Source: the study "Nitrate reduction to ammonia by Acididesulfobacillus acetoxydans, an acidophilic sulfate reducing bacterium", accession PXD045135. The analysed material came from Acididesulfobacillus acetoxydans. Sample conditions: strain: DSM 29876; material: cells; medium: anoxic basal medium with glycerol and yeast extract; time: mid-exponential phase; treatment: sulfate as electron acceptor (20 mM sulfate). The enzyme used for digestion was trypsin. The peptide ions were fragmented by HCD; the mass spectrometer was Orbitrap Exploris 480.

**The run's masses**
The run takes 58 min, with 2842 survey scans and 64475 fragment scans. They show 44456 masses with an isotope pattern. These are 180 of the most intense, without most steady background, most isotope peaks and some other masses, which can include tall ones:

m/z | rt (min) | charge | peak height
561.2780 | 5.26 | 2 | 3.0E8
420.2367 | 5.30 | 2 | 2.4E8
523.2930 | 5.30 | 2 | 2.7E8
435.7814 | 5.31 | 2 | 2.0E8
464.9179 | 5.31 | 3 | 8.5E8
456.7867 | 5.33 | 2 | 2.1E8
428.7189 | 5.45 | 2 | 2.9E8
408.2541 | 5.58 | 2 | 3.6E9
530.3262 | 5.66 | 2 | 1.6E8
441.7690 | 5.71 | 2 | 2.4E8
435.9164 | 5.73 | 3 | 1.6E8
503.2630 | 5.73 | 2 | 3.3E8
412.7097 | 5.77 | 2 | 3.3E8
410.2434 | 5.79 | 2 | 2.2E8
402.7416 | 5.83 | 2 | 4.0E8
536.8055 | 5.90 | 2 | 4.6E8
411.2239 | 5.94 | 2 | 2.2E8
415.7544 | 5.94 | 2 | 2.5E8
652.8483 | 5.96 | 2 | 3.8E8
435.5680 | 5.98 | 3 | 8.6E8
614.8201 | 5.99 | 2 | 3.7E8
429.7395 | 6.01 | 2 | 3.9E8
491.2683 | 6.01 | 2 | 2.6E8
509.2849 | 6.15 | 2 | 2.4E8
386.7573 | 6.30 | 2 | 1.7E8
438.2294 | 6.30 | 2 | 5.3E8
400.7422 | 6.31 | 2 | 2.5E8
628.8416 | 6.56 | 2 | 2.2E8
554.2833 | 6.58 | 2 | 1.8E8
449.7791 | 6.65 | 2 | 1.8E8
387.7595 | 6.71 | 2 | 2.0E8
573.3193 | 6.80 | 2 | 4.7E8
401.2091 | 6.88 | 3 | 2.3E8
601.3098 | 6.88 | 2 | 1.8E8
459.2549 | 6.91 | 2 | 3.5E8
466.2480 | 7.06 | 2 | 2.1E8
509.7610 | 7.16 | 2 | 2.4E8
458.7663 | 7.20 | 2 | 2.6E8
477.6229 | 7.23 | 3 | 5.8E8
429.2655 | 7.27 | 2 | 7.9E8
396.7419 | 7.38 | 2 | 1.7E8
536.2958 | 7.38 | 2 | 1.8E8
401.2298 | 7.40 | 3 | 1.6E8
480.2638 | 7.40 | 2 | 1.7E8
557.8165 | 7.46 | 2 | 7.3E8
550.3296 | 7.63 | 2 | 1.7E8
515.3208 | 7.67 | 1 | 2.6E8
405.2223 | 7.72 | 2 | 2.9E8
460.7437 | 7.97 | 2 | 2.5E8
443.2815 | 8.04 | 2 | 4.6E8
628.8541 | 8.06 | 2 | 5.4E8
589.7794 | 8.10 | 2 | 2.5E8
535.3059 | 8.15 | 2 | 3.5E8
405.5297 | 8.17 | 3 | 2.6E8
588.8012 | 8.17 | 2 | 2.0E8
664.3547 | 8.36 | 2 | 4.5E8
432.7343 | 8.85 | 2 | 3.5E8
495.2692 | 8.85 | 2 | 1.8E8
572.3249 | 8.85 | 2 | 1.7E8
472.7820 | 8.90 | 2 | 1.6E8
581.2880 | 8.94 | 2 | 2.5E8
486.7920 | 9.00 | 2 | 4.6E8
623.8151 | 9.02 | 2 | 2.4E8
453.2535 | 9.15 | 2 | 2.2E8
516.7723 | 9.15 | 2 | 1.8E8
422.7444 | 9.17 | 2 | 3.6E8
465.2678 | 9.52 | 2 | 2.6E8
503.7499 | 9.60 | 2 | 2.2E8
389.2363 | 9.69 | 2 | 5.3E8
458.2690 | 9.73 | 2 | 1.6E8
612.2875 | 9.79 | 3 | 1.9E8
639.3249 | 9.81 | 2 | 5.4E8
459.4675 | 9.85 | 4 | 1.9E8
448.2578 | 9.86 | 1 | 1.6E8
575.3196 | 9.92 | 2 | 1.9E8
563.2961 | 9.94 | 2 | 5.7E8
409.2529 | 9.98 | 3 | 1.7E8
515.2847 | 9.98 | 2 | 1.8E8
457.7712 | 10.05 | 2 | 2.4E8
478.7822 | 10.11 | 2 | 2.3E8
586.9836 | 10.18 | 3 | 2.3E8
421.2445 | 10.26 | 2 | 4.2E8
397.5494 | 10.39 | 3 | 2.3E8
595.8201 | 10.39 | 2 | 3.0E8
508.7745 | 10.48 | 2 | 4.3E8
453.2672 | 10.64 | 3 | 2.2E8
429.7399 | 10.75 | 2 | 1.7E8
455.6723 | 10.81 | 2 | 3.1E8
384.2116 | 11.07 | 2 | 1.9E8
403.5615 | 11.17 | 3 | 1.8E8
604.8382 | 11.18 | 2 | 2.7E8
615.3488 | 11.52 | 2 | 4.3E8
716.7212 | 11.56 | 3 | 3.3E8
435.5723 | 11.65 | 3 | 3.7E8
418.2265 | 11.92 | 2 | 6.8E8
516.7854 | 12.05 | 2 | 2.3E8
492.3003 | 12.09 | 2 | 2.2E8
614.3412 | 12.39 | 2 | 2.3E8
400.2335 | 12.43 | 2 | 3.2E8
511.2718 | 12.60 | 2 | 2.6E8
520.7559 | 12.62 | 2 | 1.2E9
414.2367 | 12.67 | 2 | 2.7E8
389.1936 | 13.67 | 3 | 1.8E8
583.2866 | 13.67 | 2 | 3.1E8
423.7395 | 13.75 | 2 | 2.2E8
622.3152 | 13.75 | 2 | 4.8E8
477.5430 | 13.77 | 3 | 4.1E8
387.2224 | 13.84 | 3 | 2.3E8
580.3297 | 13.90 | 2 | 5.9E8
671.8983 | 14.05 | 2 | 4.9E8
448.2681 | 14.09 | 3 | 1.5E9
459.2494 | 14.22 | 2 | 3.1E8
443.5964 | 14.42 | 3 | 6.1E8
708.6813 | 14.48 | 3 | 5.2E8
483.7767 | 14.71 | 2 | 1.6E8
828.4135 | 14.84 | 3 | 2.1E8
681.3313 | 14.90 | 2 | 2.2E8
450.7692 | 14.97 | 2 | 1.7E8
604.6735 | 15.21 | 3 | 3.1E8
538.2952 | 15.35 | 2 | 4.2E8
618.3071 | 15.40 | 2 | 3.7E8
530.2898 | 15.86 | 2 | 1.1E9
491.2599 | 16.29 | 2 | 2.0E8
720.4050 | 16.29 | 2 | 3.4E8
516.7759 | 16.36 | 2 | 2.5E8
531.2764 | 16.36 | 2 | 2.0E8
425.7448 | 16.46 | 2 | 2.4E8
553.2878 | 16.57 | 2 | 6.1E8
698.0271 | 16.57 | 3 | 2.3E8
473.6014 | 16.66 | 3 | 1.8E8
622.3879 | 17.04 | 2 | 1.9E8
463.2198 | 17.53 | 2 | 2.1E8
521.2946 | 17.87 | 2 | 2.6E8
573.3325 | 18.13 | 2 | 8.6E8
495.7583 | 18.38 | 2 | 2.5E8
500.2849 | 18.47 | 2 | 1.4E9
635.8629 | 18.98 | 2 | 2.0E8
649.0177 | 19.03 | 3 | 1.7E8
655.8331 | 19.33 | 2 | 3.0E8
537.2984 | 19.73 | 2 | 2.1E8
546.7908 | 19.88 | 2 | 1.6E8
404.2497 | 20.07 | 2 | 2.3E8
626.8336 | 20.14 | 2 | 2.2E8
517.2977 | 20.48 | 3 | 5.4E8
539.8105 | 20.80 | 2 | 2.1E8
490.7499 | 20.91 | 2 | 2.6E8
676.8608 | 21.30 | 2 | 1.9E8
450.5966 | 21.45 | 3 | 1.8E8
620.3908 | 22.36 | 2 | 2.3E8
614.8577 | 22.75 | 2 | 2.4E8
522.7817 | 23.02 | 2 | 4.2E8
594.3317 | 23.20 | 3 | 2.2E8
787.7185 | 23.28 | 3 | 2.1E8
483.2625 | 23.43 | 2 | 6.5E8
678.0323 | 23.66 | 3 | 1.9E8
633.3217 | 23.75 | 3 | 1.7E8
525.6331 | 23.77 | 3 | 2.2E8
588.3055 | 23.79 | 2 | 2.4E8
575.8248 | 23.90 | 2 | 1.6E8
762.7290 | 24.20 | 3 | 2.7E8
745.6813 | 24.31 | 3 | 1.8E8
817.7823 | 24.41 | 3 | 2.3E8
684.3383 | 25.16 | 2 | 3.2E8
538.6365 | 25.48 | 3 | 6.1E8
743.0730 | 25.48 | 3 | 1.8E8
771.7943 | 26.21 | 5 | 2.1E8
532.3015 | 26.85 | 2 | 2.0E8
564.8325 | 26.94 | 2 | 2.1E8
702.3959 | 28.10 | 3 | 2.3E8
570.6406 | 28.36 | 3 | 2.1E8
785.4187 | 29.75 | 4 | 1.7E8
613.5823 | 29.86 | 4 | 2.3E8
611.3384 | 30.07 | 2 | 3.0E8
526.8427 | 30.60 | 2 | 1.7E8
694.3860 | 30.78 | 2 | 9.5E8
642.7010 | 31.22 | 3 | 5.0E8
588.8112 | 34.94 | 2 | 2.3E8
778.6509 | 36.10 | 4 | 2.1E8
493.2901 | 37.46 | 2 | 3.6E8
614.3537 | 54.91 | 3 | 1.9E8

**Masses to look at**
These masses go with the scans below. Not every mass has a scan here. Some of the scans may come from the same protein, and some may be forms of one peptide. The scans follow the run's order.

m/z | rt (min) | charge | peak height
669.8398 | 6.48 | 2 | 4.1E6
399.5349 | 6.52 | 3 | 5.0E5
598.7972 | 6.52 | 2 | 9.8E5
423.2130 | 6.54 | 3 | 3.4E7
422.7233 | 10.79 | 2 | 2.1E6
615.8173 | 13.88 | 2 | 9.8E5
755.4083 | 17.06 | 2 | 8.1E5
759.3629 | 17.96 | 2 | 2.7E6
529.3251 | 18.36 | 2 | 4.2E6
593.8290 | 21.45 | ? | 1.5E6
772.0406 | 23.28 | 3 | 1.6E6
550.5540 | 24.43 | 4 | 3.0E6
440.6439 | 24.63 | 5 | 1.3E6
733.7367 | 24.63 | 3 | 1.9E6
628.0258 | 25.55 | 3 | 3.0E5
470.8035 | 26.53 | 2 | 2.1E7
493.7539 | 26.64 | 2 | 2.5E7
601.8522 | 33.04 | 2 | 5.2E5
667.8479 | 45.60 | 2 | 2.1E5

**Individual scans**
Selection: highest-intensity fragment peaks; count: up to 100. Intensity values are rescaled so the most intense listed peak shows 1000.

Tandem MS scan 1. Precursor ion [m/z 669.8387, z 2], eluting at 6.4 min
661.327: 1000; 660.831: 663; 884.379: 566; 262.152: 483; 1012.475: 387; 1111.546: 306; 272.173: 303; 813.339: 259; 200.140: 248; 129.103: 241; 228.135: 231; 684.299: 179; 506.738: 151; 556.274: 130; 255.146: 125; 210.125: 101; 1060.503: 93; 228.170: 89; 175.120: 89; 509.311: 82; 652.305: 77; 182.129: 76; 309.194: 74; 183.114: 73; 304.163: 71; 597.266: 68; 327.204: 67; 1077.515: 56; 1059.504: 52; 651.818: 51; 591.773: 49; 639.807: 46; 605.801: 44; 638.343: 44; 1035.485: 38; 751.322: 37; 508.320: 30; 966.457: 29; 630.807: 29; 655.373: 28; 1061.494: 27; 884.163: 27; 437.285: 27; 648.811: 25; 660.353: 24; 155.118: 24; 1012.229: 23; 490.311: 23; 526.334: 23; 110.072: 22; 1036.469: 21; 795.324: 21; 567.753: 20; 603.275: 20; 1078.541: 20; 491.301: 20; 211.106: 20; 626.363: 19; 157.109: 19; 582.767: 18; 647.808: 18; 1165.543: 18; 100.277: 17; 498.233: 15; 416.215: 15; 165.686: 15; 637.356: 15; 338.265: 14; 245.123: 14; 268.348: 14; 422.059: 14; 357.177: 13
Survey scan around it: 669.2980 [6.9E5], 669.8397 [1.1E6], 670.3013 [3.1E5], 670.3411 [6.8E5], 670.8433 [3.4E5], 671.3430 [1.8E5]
Interpretation: QVVKAESGYDSR (prob. 99%)
From: Lytic transglycosylase catalytic (DEACI_0242, A0A8S0X709)
Peak assignments: y1-H2O = 157.109; y1 = 175.120; a2 = 200.140; b2-H2O = 210.125; b2-NH3 = 211.106; b2 = 228.135; int VK = 228.170; y2-NH3 = 245.123; y2 = 262.152; b3-H2O = 309.194; b3 = 327.204; int KAES = 416.215; b4-H2O = 437.285; y9-NH3++ = 498.233; y9++ = 506.738; b5-H2O = 508.320; b5-NH3 = 509.311; b5 = 526.334; y10++ = 556.274; y5 = 597.266; y11++ = 605.801; b6-NH3 = 638.343; b6 = 655.373; p-H2O++ = 660.831; p-NH3++ = 661.327; y6 = 684.299; y7-H2O = 795.324; y7 = 813.339; y8 = 884.379; y9 = 1012.475; b10-H2O = 1059.504; b10-NH3 = 1060.503; b10 = 1077.515; y10 = 1111.546

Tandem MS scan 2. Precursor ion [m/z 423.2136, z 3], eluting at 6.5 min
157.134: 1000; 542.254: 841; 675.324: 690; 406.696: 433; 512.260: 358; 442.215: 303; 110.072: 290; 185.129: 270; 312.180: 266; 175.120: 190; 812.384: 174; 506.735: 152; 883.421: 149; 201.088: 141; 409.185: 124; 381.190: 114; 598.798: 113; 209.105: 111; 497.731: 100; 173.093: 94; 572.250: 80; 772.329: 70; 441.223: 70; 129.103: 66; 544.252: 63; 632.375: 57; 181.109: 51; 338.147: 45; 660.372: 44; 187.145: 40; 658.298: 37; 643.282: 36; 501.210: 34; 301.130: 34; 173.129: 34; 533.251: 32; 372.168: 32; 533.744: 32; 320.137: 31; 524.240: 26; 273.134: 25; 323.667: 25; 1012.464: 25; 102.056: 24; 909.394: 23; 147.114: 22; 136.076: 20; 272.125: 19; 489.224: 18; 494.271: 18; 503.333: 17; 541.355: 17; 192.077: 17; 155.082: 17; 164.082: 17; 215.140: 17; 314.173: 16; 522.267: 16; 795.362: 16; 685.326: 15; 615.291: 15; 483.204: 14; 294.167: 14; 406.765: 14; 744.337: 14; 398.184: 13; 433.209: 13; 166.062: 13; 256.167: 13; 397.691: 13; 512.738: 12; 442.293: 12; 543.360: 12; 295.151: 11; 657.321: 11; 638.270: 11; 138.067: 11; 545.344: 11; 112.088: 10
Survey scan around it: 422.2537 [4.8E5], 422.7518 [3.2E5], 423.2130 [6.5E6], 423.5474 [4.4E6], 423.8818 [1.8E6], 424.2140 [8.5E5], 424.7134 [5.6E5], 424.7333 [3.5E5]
Interpretation: ALAEAHYAEHR (prob. 99%)
From: Nucleoside diphosphate kinase (ndk, A0A8S0X3A2)
Peak assignments: imm(E) = 102.056; imm(H) = 110.072; imm(R-NH3) = 112.088; imm(Y) = 136.076; a2 = 157.134; int AE-CO = 173.093; y1 = 175.120; int AH-CO = 181.109; b2 = 185.129; int AE = 201.088; int AH = 209.105; b3 = 256.167; int AEA = 272.125; int HY-CO = 273.134; y2-H2O = 294.167; y2-NH3 = 295.151; int HY = 301.130; y2 = 312.180; int LAE = 314.173; int EAH-H2O = 320.137; int EAH = 338.147; int AHY = 372.168; y6-H2O++ = 397.691; y6-NH3++ = 398.184; y6++ = 406.696; int AEAH = 409.185; y7-H2O++ = 433.209; y3 = 441.223; y7++ = 442.215; y8-H2O++ = 497.731; int EAHY = 501.210; y8++ = 506.735; y4 = 512.260; y9-H2O++ = 533.251; y9-NH3++ = 533.744; y9++ = 542.254; y10++ = 598.798; y5-NH3 = 658.298; y5 = 675.324; y6-NH3 = 795.362; y6 = 812.384; y7 = 883.421; y8 = 1012.464

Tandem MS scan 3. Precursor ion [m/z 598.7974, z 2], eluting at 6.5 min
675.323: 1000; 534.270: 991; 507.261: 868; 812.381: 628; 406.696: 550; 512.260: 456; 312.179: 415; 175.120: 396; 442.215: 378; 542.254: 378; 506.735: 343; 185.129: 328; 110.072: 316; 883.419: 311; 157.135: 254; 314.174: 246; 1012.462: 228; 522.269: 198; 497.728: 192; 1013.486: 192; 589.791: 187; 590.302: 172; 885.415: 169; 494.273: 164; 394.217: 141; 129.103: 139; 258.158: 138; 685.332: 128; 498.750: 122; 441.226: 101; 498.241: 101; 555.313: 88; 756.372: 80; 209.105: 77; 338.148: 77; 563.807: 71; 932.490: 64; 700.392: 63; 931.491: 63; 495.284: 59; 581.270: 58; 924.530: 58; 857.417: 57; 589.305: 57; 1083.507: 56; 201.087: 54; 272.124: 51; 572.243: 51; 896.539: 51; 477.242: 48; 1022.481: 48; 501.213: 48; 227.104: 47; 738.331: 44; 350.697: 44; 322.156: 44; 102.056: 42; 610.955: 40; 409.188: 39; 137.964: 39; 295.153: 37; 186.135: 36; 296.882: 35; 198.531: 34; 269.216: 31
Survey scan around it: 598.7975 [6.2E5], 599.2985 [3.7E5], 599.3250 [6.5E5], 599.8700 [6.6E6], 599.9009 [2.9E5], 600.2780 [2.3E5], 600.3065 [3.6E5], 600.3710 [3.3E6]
Compared with scan 2, this peptide measures about 71.04 Da lighter. The two peak together, so the shorter may have broken off the longer in the ion source. The peaks in common include scan 2's y5, y6, y6++, y7, y7++, y8, y8++ and y9++. Moved by the same mass: that scan's b3 to 185.129 (b2 here).
Interpretation: LAEAHYAEHR (prob. 99%)
From: Nucleoside diphosphate kinase (ndk, A0A8S0X3A2)
Peak assignments: imm(E) = 102.056; imm(H) = 110.072; a2 = 157.135; y1 = 175.120; b2 = 185.129; int AE = 201.087; int AH = 209.105; int AEA = 272.124; y2-NH3 = 295.153; y2 = 312.179; b3 = 314.174; int EAH = 338.148; y6++ = 406.696; int AEAH = 409.188; y3 = 441.226; y7++ = 442.215; a5 = 494.273; y8-H2O++ = 497.728; int EAHY = 501.213; y8++ = 506.735; y4 = 512.260; b5 = 522.269; y9++ = 542.254; p-H2O++ = 589.791; y5 = 675.323; b6 = 685.332; b7 = 756.372; y6 = 812.381; a8 = 857.417; y7 = 883.419; b8 = 885.415; y8 = 1012.462; b9 = 1022.481; y9 = 1083.507

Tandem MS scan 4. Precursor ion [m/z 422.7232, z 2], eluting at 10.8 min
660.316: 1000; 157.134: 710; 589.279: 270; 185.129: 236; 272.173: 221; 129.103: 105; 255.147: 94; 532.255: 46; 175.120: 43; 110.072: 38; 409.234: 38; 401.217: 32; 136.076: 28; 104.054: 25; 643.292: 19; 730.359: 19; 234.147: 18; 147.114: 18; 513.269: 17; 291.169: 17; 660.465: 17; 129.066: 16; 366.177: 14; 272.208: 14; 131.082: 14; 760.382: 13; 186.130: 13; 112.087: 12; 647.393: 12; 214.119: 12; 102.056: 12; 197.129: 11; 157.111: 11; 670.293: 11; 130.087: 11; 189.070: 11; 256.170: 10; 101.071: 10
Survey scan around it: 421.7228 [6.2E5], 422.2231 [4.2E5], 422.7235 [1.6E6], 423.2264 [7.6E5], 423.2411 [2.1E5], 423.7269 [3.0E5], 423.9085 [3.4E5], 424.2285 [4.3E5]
Interpretation: AIAGMEPR (prob. 99%)
From: 4-hydroxybutyryl-CoA dehydratase/vinylacetyl-CoA-Delta-isomerase (DEACI_1870, A0A8S0XWR9)
Peak assignments: int AG-CO = 101.071; imm(E) = 102.056; imm(M) = 104.054; imm(R-NH3) = 112.087; int AG = 129.066; y1-H2O = 157.111; a2 = 157.134; y1 = 175.120; b2 = 185.129; int GM = 189.070; y2-NH3 = 255.147; b3 = 256.170; y2 = 272.173; y3 = 401.217; y4 = 532.255; y5 = 589.279; y6-NH3 = 643.292; y6 = 660.316

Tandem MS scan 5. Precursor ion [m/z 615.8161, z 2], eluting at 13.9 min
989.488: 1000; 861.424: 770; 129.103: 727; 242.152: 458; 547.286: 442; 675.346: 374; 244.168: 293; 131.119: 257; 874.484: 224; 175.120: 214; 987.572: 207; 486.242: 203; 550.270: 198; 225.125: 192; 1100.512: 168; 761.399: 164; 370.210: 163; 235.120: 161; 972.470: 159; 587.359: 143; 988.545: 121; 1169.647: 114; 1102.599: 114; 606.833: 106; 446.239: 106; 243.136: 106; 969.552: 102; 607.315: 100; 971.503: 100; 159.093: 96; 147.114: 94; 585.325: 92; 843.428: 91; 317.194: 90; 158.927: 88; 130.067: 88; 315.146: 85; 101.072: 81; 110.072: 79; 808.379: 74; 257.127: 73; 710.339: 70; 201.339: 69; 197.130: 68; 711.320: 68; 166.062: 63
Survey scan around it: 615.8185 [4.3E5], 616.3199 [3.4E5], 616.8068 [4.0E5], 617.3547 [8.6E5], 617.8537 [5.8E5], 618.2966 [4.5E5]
Interpretation: LQQWQTEAAR (prob. 99%)
From: AAA ATPase central domain protein (DEACI_2569, A0A8S0W3Q4)
Peak assignments: imm(Q) = 101.072; imm(W) = 159.093; y1 = 175.120; b2-NH3 = 225.125; b2 = 242.152; int QQ = 257.127; int QW = 315.146; y3 = 317.194; b3 = 370.210; y4 = 446.239; y8-H2O++ = 486.242; y5 = 547.286; y9-H2O++ = 550.270; y6 = 675.346; y7 = 861.424; y8 = 989.488; y9-NH3 = 1100.512

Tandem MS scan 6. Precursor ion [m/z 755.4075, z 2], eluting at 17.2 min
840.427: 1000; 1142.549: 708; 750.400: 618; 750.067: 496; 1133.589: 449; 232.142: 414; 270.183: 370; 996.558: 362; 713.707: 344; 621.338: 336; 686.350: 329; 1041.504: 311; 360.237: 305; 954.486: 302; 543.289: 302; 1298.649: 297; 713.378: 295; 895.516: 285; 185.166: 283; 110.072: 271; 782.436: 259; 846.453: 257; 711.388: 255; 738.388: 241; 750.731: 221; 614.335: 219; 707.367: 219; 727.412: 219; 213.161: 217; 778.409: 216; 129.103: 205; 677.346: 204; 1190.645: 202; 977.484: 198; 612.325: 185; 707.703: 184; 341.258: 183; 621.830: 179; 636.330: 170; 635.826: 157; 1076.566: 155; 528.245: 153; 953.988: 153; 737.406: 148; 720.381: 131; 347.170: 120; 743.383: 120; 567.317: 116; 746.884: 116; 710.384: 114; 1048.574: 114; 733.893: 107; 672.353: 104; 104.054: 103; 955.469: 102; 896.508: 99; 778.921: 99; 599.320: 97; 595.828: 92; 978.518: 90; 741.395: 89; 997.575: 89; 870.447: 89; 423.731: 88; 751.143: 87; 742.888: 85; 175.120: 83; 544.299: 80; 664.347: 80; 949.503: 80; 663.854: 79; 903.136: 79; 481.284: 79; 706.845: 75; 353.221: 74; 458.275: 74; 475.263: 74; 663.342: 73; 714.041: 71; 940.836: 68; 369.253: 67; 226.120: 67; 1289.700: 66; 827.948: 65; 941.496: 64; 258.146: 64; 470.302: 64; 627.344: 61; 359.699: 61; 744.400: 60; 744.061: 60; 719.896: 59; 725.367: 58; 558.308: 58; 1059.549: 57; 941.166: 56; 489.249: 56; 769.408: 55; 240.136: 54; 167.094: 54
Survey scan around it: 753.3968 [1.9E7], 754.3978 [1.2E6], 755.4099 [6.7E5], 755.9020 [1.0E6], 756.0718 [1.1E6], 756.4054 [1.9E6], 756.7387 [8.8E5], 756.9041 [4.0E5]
Interpretation: VIGVTSNPEAPVNGR (prob. 90%)
From: NADH-quinone oxidoreductase subunit G 2 (DEACI_0614, A0A8S0VWC8)
Peak assignments: y1 = 175.120; a2 = 185.166; b2 = 213.161; y2 = 232.142; b3 = 270.183; a4 = 341.258; b4 = 369.253; b5 = 470.302; y7-NH3 = 725.367
Probable second peptide in the scan: RSTIYPQMVGHTIAVHDGRK, 3+, precursor 756.07. Ions: y3 = 360.237; b4 = 458.275; y4 = 475.263; y5 = 612.325; b5 = 621.338; y7 = 782.436; b7 = 846.453; y8 = 895.516; b9 = 1076.566; b10 = 1133.589; y11 = 1190.645

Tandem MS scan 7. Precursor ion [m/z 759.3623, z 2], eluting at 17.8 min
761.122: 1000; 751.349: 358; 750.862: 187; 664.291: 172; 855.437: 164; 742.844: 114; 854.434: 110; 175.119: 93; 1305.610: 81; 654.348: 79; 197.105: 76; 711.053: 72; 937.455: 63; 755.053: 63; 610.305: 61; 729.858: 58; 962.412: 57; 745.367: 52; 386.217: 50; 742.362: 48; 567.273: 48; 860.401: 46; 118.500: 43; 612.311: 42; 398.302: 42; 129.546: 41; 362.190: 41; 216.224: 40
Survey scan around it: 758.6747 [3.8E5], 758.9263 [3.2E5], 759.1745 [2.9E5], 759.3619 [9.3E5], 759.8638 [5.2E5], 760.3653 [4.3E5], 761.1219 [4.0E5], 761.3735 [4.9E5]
Interpretation: GRFGMDMIHSPNR (prob. 90%)
From: NADH-quinone oxidoreductase subunit G 2 (DEACI_0614, A0A8S0VWC8)
Peak assignments: y1 = 175.119; b2-NH3 = 197.105; y3 = 386.217; y5 = 610.305; b6 = 664.291; y7 = 854.434

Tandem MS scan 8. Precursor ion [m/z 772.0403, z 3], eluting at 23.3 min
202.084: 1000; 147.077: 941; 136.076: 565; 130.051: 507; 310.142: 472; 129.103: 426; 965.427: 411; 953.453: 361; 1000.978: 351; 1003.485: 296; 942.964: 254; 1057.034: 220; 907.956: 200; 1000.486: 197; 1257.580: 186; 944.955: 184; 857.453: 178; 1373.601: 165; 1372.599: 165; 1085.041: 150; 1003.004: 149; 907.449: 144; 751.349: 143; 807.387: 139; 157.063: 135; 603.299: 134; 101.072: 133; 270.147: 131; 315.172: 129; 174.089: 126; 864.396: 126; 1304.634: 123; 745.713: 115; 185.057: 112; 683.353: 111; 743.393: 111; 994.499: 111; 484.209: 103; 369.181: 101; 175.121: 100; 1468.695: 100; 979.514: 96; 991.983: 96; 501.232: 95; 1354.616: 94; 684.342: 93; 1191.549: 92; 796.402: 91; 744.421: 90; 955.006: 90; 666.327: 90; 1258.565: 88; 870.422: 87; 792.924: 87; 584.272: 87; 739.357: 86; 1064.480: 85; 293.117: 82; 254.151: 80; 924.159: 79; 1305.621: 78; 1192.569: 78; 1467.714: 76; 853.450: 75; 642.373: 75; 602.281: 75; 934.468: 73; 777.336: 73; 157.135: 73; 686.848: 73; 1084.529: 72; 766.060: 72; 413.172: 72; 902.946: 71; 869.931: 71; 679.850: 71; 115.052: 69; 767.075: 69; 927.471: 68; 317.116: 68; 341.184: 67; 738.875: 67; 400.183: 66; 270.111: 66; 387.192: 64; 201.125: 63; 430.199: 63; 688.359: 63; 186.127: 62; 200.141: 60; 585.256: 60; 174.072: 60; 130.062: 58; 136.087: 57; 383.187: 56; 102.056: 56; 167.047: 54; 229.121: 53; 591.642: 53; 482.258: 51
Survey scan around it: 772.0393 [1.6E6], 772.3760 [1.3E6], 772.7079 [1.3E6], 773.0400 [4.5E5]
Interpretation: SNLDATVLKDGYQNRDDVYQ (prob. 98%)
From: D-xylose-binding periplasmic protein (DEACI_0416, A0A8S0X3E0)
Peak assignments: imm(Q) = 101.072; y1-NH3 = 130.051; imm(Y) = 136.076; y1 = 147.077; a2 = 174.089; b2-NH3 = 185.057; int TV = 201.125; b2 = 202.084; int LD = 229.121; y2-NH3 = 293.117; y2 = 310.142; b3 = 315.172; int DATV = 387.192; b4-NH3 = 413.172; b4 = 430.199; b5-NH3 = 484.209; b5 = 501.232; b6-H2O = 584.272; b6-NH3 = 585.256; b6 = 602.281; b7-H2O = 683.353; y13++ = 807.387; y15++ = 907.449; y15++ isotope = 907.956; y16-NH3++ = 934.468; y16++ = 942.964; b17-NH3++ = 944.955; b17++ = 953.453; y17-NH3++ = 991.983; b18-NH3++ = 994.499; y17++ = 1000.486; b18++ = 1003.004; y18++ = 1057.034; b19++ = 1084.529; y10 = 1257.580; y11 = 1372.599; y11 isotope = 1373.601

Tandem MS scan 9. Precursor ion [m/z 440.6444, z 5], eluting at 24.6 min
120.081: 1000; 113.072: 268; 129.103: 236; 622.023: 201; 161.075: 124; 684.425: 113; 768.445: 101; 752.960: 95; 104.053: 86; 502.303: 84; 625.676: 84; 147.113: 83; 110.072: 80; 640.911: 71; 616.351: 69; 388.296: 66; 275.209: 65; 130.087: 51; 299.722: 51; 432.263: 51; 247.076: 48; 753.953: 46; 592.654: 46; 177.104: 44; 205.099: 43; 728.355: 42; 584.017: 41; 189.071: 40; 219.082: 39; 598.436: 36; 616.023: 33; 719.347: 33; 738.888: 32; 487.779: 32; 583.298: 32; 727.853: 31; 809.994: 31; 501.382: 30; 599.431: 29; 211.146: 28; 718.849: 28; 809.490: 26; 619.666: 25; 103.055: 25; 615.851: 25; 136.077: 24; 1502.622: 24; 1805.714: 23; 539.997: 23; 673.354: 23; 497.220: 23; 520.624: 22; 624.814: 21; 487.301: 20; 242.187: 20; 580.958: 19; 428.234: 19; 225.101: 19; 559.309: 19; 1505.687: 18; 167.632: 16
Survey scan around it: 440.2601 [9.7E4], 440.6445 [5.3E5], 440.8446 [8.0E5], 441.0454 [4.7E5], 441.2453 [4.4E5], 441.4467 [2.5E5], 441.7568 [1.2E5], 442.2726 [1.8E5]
Interpretation: FGMDMIHSPNRLTTPLIKK (prob. 99%)
From: NADH-quinone oxidoreductase subunit G 2 (DEACI_0614, A0A8S0VWC8)
Peak assignments: imm(M) = 104.053; imm(H) = 110.072; imm(F) = 120.081; y1-H2O = 129.103; y1-NH3 = 130.087; y1 = 147.113; int GM-CO = 161.075; a2 = 177.104; int GM = 189.071; b2 = 205.099; int PL = 211.146; int MD-CO = 219.082; int HS = 225.101; int IK = 242.187; int MD = 247.076; y2 = 275.209; y5++ = 299.722; y3 = 388.296; int DMIH = 497.220; y4 = 501.382; y13+++ = 502.303; y14+++ = 539.997; y5 = 598.436; y16+++ = 622.023; y11++ = 640.911; y12++ = 684.425; y13++ = 752.960; y14++ = 809.490; y14++ isotope = 809.994

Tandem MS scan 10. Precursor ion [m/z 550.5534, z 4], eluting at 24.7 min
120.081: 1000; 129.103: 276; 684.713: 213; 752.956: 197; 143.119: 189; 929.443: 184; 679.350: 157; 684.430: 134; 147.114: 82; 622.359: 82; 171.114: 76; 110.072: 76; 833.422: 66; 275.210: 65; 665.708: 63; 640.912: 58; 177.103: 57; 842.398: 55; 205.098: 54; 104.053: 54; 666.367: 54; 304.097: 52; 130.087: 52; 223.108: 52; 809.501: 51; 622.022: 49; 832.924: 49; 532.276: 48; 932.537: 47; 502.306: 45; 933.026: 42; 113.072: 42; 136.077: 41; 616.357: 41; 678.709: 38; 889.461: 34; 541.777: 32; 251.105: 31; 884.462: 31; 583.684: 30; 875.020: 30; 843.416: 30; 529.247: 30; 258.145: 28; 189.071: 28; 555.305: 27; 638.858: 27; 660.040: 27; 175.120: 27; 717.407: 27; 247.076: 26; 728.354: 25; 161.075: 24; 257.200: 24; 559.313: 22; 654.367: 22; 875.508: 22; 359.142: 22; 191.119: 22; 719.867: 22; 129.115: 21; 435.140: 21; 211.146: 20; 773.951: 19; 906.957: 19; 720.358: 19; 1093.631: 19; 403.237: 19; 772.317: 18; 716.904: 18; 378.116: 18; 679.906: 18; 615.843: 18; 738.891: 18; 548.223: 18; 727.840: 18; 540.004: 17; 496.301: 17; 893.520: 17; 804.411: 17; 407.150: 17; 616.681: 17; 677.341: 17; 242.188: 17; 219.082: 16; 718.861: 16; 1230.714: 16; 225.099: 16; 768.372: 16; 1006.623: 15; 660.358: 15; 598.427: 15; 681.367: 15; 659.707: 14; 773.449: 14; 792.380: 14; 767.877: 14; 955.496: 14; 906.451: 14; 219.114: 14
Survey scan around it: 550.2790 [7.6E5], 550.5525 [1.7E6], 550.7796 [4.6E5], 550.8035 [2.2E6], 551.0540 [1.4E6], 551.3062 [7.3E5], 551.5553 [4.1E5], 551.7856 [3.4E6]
Same neutral mass as scan 9, in a different charge state and at about the same time. Shared peaks include that scan's y5, y11++, y12++, y13++, y13+++, y14++, y14+++ and y16+++.
Interpretation: FGMDMIHSPNRLTTPLIKK (prob. 99%)
From: NADH-quinone oxidoreductase subunit G 2 (DEACI_0614, A0A8S0VWC8)
Peak assignments: imm(M) = 104.053; imm(H) = 110.072; imm(F) = 120.081; y1-H2O = 129.103; imm(R) = 129.115; y1-NH3 = 130.087; y1 = 147.114; int GM-CO = 161.075; a2 = 177.103; int GM = 189.071; b2 = 205.098; int PL = 211.146; int MD-CO = 219.082; int HS = 225.099; int IK = 242.188; int MD = 247.076; y2-H2O = 257.200; y2 = 275.210; int GMD = 304.097; int MDM = 378.116; int GMDM = 435.140; y13+++ = 502.306; y14+++ = 540.004; y15+++ = 583.684; y5 = 598.427; y16+++ = 622.022; y16+++ isotope = 622.359; y11++ = 640.912; y17+++ = 665.708; y12++ = 684.430; y18+++ = 684.713; y13++ = 752.956; b14-H2O++ = 792.380; y14++ = 809.501; y15++ = 875.020; b16++ = 906.451; b16++ isotope = 906.957; y16++ = 932.537
Probable second peptide in the scan: GISYFEVER, 2+, precursor 550.28. Ions: b2 = 171.114; y1 = 175.120; b3 = 258.145; y4 = 532.276; y5 = 679.350; y7 = 929.443

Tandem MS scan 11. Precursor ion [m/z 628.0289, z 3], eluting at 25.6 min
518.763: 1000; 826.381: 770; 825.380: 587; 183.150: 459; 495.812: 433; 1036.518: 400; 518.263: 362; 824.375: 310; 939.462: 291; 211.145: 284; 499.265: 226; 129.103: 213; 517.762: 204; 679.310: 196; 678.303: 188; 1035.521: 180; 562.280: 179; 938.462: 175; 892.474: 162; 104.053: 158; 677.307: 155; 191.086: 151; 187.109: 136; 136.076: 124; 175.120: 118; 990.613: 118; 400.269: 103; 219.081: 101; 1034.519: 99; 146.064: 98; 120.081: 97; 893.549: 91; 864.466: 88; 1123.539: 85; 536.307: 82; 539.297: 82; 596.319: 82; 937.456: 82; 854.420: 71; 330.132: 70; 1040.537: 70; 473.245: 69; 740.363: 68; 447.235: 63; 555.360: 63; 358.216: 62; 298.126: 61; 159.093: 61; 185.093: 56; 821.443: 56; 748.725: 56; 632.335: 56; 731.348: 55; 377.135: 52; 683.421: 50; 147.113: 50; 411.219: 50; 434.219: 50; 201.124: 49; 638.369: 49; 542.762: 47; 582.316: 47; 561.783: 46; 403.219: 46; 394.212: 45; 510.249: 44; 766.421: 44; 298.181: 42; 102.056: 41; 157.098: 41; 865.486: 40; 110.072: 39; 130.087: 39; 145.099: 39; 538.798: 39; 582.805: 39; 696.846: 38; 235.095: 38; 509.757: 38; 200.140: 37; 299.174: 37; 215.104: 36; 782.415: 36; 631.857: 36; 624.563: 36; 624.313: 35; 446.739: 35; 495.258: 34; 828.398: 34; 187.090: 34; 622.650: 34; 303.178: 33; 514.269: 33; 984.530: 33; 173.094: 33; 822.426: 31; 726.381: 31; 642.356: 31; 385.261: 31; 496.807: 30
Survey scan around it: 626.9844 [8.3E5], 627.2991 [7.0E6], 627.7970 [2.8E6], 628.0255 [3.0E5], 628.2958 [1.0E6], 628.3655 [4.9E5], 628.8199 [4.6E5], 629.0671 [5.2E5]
Interpretation: NRLDPPQAPPLQGIPLR (prob. 90%)
From: TVG1290876 protein (DEACI_0285, A0A8S0W6A2)
Peak assignments: y1 = 175.120; y3 = 385.261; b7++ = 411.219; b8++ = 446.739; b9++ = 495.258; y9++ = 495.812; b4 = 499.265; y5 = 555.360; b5 = 596.319; y6 = 683.421; b8 = 892.474; y8 = 893.549; y9 = 990.613
Probable second peptide in the scan: MSPLFDQMQR, 2+, precursor 626.80. Ions: b2 = 219.081; y2 = 303.178; y3 = 434.219; y4 = 562.280; y5 = 677.307; y6 = 824.375; y7 = 937.456; y8 = 1034.519

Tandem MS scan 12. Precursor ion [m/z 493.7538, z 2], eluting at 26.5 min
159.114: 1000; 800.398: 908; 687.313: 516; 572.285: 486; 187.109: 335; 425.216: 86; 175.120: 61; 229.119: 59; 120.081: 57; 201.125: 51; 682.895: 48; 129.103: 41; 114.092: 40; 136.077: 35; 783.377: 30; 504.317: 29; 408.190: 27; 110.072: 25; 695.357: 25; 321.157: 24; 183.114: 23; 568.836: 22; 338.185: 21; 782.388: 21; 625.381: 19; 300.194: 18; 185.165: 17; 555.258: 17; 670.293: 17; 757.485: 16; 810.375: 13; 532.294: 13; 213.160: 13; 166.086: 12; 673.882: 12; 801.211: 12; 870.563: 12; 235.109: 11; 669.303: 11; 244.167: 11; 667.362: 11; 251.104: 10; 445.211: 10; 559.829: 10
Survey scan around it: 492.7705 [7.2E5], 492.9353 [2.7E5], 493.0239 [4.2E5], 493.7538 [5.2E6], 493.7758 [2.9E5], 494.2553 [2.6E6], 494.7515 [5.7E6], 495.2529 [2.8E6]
Interpretation: SVLDFSYR (prob. 99%)
From: NADH-quinone oxidoreductase subunit G 2 (DEACI_0614, A0A8S0VWC8)
Peak assignments: imm(F) = 120.081; imm(Y) = 136.077; a2 = 159.114; y1 = 175.120; int VL-CO = 185.165; b2 = 187.109; int LD-CO = 201.125; int VL = 213.160; int LD = 229.119; int FS = 235.109; int SY = 251.104; b3 = 300.194; y2-NH3 = 321.157; y2 = 338.185; y3-NH3 = 408.190; y3 = 425.216; y4-NH3 = 555.258; y4 = 572.285; y5-H2O = 669.303; y5 = 687.313; y6-H2O = 782.388; y6-NH3 = 783.377; y6 = 800.398

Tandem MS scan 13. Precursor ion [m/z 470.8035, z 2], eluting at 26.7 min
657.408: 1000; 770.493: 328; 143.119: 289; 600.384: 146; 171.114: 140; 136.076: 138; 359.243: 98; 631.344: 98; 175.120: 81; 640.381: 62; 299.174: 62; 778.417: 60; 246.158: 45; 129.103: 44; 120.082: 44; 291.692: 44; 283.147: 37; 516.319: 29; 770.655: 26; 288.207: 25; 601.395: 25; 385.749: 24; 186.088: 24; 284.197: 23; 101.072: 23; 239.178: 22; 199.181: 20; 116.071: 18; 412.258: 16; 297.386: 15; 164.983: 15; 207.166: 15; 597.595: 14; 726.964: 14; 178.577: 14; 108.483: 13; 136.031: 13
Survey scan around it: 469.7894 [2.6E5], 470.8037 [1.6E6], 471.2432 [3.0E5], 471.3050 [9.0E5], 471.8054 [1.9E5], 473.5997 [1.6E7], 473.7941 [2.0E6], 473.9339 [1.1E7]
Interpretation: GLIGQIIAR (prob. 99%)
From: Nucleoside diphosphate kinase (ndk, A0A8S0X3A2)
Peak assignments: imm(Q) = 101.072; a2 = 143.119; b2 = 171.114; y1 = 175.120; int GQ = 186.088; y2 = 246.158; b3 = 284.197; int IGQ = 299.174; y3 = 359.243; y7++ = 385.749; int LIGQ = 412.258; y5 = 600.384; y6-NH3 = 640.381; y6 = 657.408; y7 = 770.493

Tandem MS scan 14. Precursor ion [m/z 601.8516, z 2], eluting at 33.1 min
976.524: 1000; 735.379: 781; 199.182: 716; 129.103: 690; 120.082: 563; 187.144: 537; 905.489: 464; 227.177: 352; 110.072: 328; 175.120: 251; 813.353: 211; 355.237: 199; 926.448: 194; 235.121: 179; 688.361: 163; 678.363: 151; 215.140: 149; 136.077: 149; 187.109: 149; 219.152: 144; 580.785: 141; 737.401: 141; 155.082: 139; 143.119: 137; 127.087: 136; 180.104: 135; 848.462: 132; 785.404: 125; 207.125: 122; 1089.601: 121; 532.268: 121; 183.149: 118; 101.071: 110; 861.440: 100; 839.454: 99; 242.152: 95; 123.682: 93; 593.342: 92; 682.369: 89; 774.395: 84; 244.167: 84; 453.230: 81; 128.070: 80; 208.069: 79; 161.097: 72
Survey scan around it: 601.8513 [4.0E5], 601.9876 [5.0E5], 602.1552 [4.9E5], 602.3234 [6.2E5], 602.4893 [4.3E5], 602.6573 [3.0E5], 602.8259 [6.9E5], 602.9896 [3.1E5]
Interpretation: ILAGLGGFDRLA (prob. 99%)
From: Lytic transglycosylase catalytic (DEACI_0242, A0A8S0X709)
Peak assignments: imm(F) = 120.082; a2 = 199.182; b2 = 227.177; int LAG = 242.152; b4 = 355.237; p-NH3++ = 593.342; y6 = 678.363; y7 = 735.379; y8 = 848.462; y9 = 905.489; y10 = 976.524; y11 = 1089.601

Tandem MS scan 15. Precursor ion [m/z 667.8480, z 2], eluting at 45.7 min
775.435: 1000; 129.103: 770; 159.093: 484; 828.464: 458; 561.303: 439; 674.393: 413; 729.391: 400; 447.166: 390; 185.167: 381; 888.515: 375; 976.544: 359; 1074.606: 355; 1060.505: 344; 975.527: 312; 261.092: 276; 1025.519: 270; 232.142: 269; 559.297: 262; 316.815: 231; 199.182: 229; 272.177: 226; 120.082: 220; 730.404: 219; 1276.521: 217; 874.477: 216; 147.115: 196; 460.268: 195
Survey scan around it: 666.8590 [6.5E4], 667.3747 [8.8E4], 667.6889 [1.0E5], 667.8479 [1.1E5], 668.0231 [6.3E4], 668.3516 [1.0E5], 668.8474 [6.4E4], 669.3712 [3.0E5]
Interpretation: MEWITLTIDGR (prob. 99%)
From: NADH-quinone oxidoreductase subunit G 2 (DEACI_0614, A0A8S0VWC8)
Peak assignments: imm(W) = 159.093; y2 = 232.142; b2 = 261.092; b3 = 447.166; y5 = 561.303; y6 = 674.393; y7 = 775.435; y8 = 888.515; y9 = 1074.606

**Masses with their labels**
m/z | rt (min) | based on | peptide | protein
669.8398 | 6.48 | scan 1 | QVVKAESGYDSR | Lytic transglycosylase catalytic (A0A8S0X709)
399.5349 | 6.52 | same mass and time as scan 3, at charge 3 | LAEAHYAEHR | ndk
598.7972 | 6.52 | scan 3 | LAEAHYAEHR | ndk
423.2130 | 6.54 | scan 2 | ALAEAHYAEHR | ndk
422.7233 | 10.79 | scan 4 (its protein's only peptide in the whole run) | AIAGMEPR | 4-hydroxybutyryl-CoA dehydratase/vinylacetyl-CoA-Delta-isomerase (A0A8S0XWR9) (rests on one peptide)
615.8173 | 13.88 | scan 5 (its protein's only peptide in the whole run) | LQQWQTEAAR | AAA ATPase central domain protein (A0A8S0W3Q4) (rests on one peptide)
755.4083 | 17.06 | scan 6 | VIGVTSNPEAPVNGR | NADH-quinone oxidoreductase subunit G 2 (A0A8S0VWC8)
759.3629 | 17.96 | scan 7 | GRFGMDMIHSPNR | NADH-quinone oxidoreductase subunit G 2 (A0A8S0VWC8)
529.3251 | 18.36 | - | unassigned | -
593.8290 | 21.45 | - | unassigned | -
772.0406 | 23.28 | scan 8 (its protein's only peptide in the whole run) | SNLDATVLKDGYQNRDDVYQ | D-xylose-binding periplasmic protein (A0A8S0X3E0) (rests on one peptide)
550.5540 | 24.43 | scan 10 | FGMDMIHSPNRLTTPLIKK | NADH-quinone oxidoreductase subunit G 2 (A0A8S0VWC8)
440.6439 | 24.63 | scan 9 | FGMDMIHSPNRLTTPLIKK | NADH-quinone oxidoreductase subunit G 2 (A0A8S0VWC8)
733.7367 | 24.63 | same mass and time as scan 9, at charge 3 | FGMDMIHSPNRLTTPLIKK | NADH-quinone oxidoreductase subunit G 2 (A0A8S0VWC8)
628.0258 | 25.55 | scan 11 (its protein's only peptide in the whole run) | NRLDPPQAPPLQGIPLR | TVG1290876 protein (A0A8S0W6A2) (rests on one peptide)
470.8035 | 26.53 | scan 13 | GLIGQIIAR | ndk
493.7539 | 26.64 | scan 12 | SVLDFSYR | NADH-quinone oxidoreductase subunit G 2 (A0A8S0VWC8)
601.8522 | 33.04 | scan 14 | ILAGLGGFDRLA | Lytic transglycosylase catalytic (A0A8S0X709)
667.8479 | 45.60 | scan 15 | MEWITLTIDGR | NADH-quinone oxidoreductase subunit G 2 (A0A8S0VWC8)

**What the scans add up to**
- Scans 1 and 14: 2 peptides of Lytic transglycosylase catalytic (DEACI_0242, A0A8S0X709). These scans cover residues 112-123 and 207-218 of its 218 residues.
- Scans 2, 3 and 13: 3 peptides of Nucleoside diphosphate kinase (ndk, A0A8S0X3A2). These scans cover residues 16-24 and 43-53 of its 149 residues.
- Scans 6, 7, 9, 10, 12 and 15: 5 peptides of NADH-quinone oxidoreductase subunit G 2 (DEACI_0614, A0A8S0VWC8). These scans cover residues 1-11, 166-173, 246-260 and 266-286 of its 353 residues.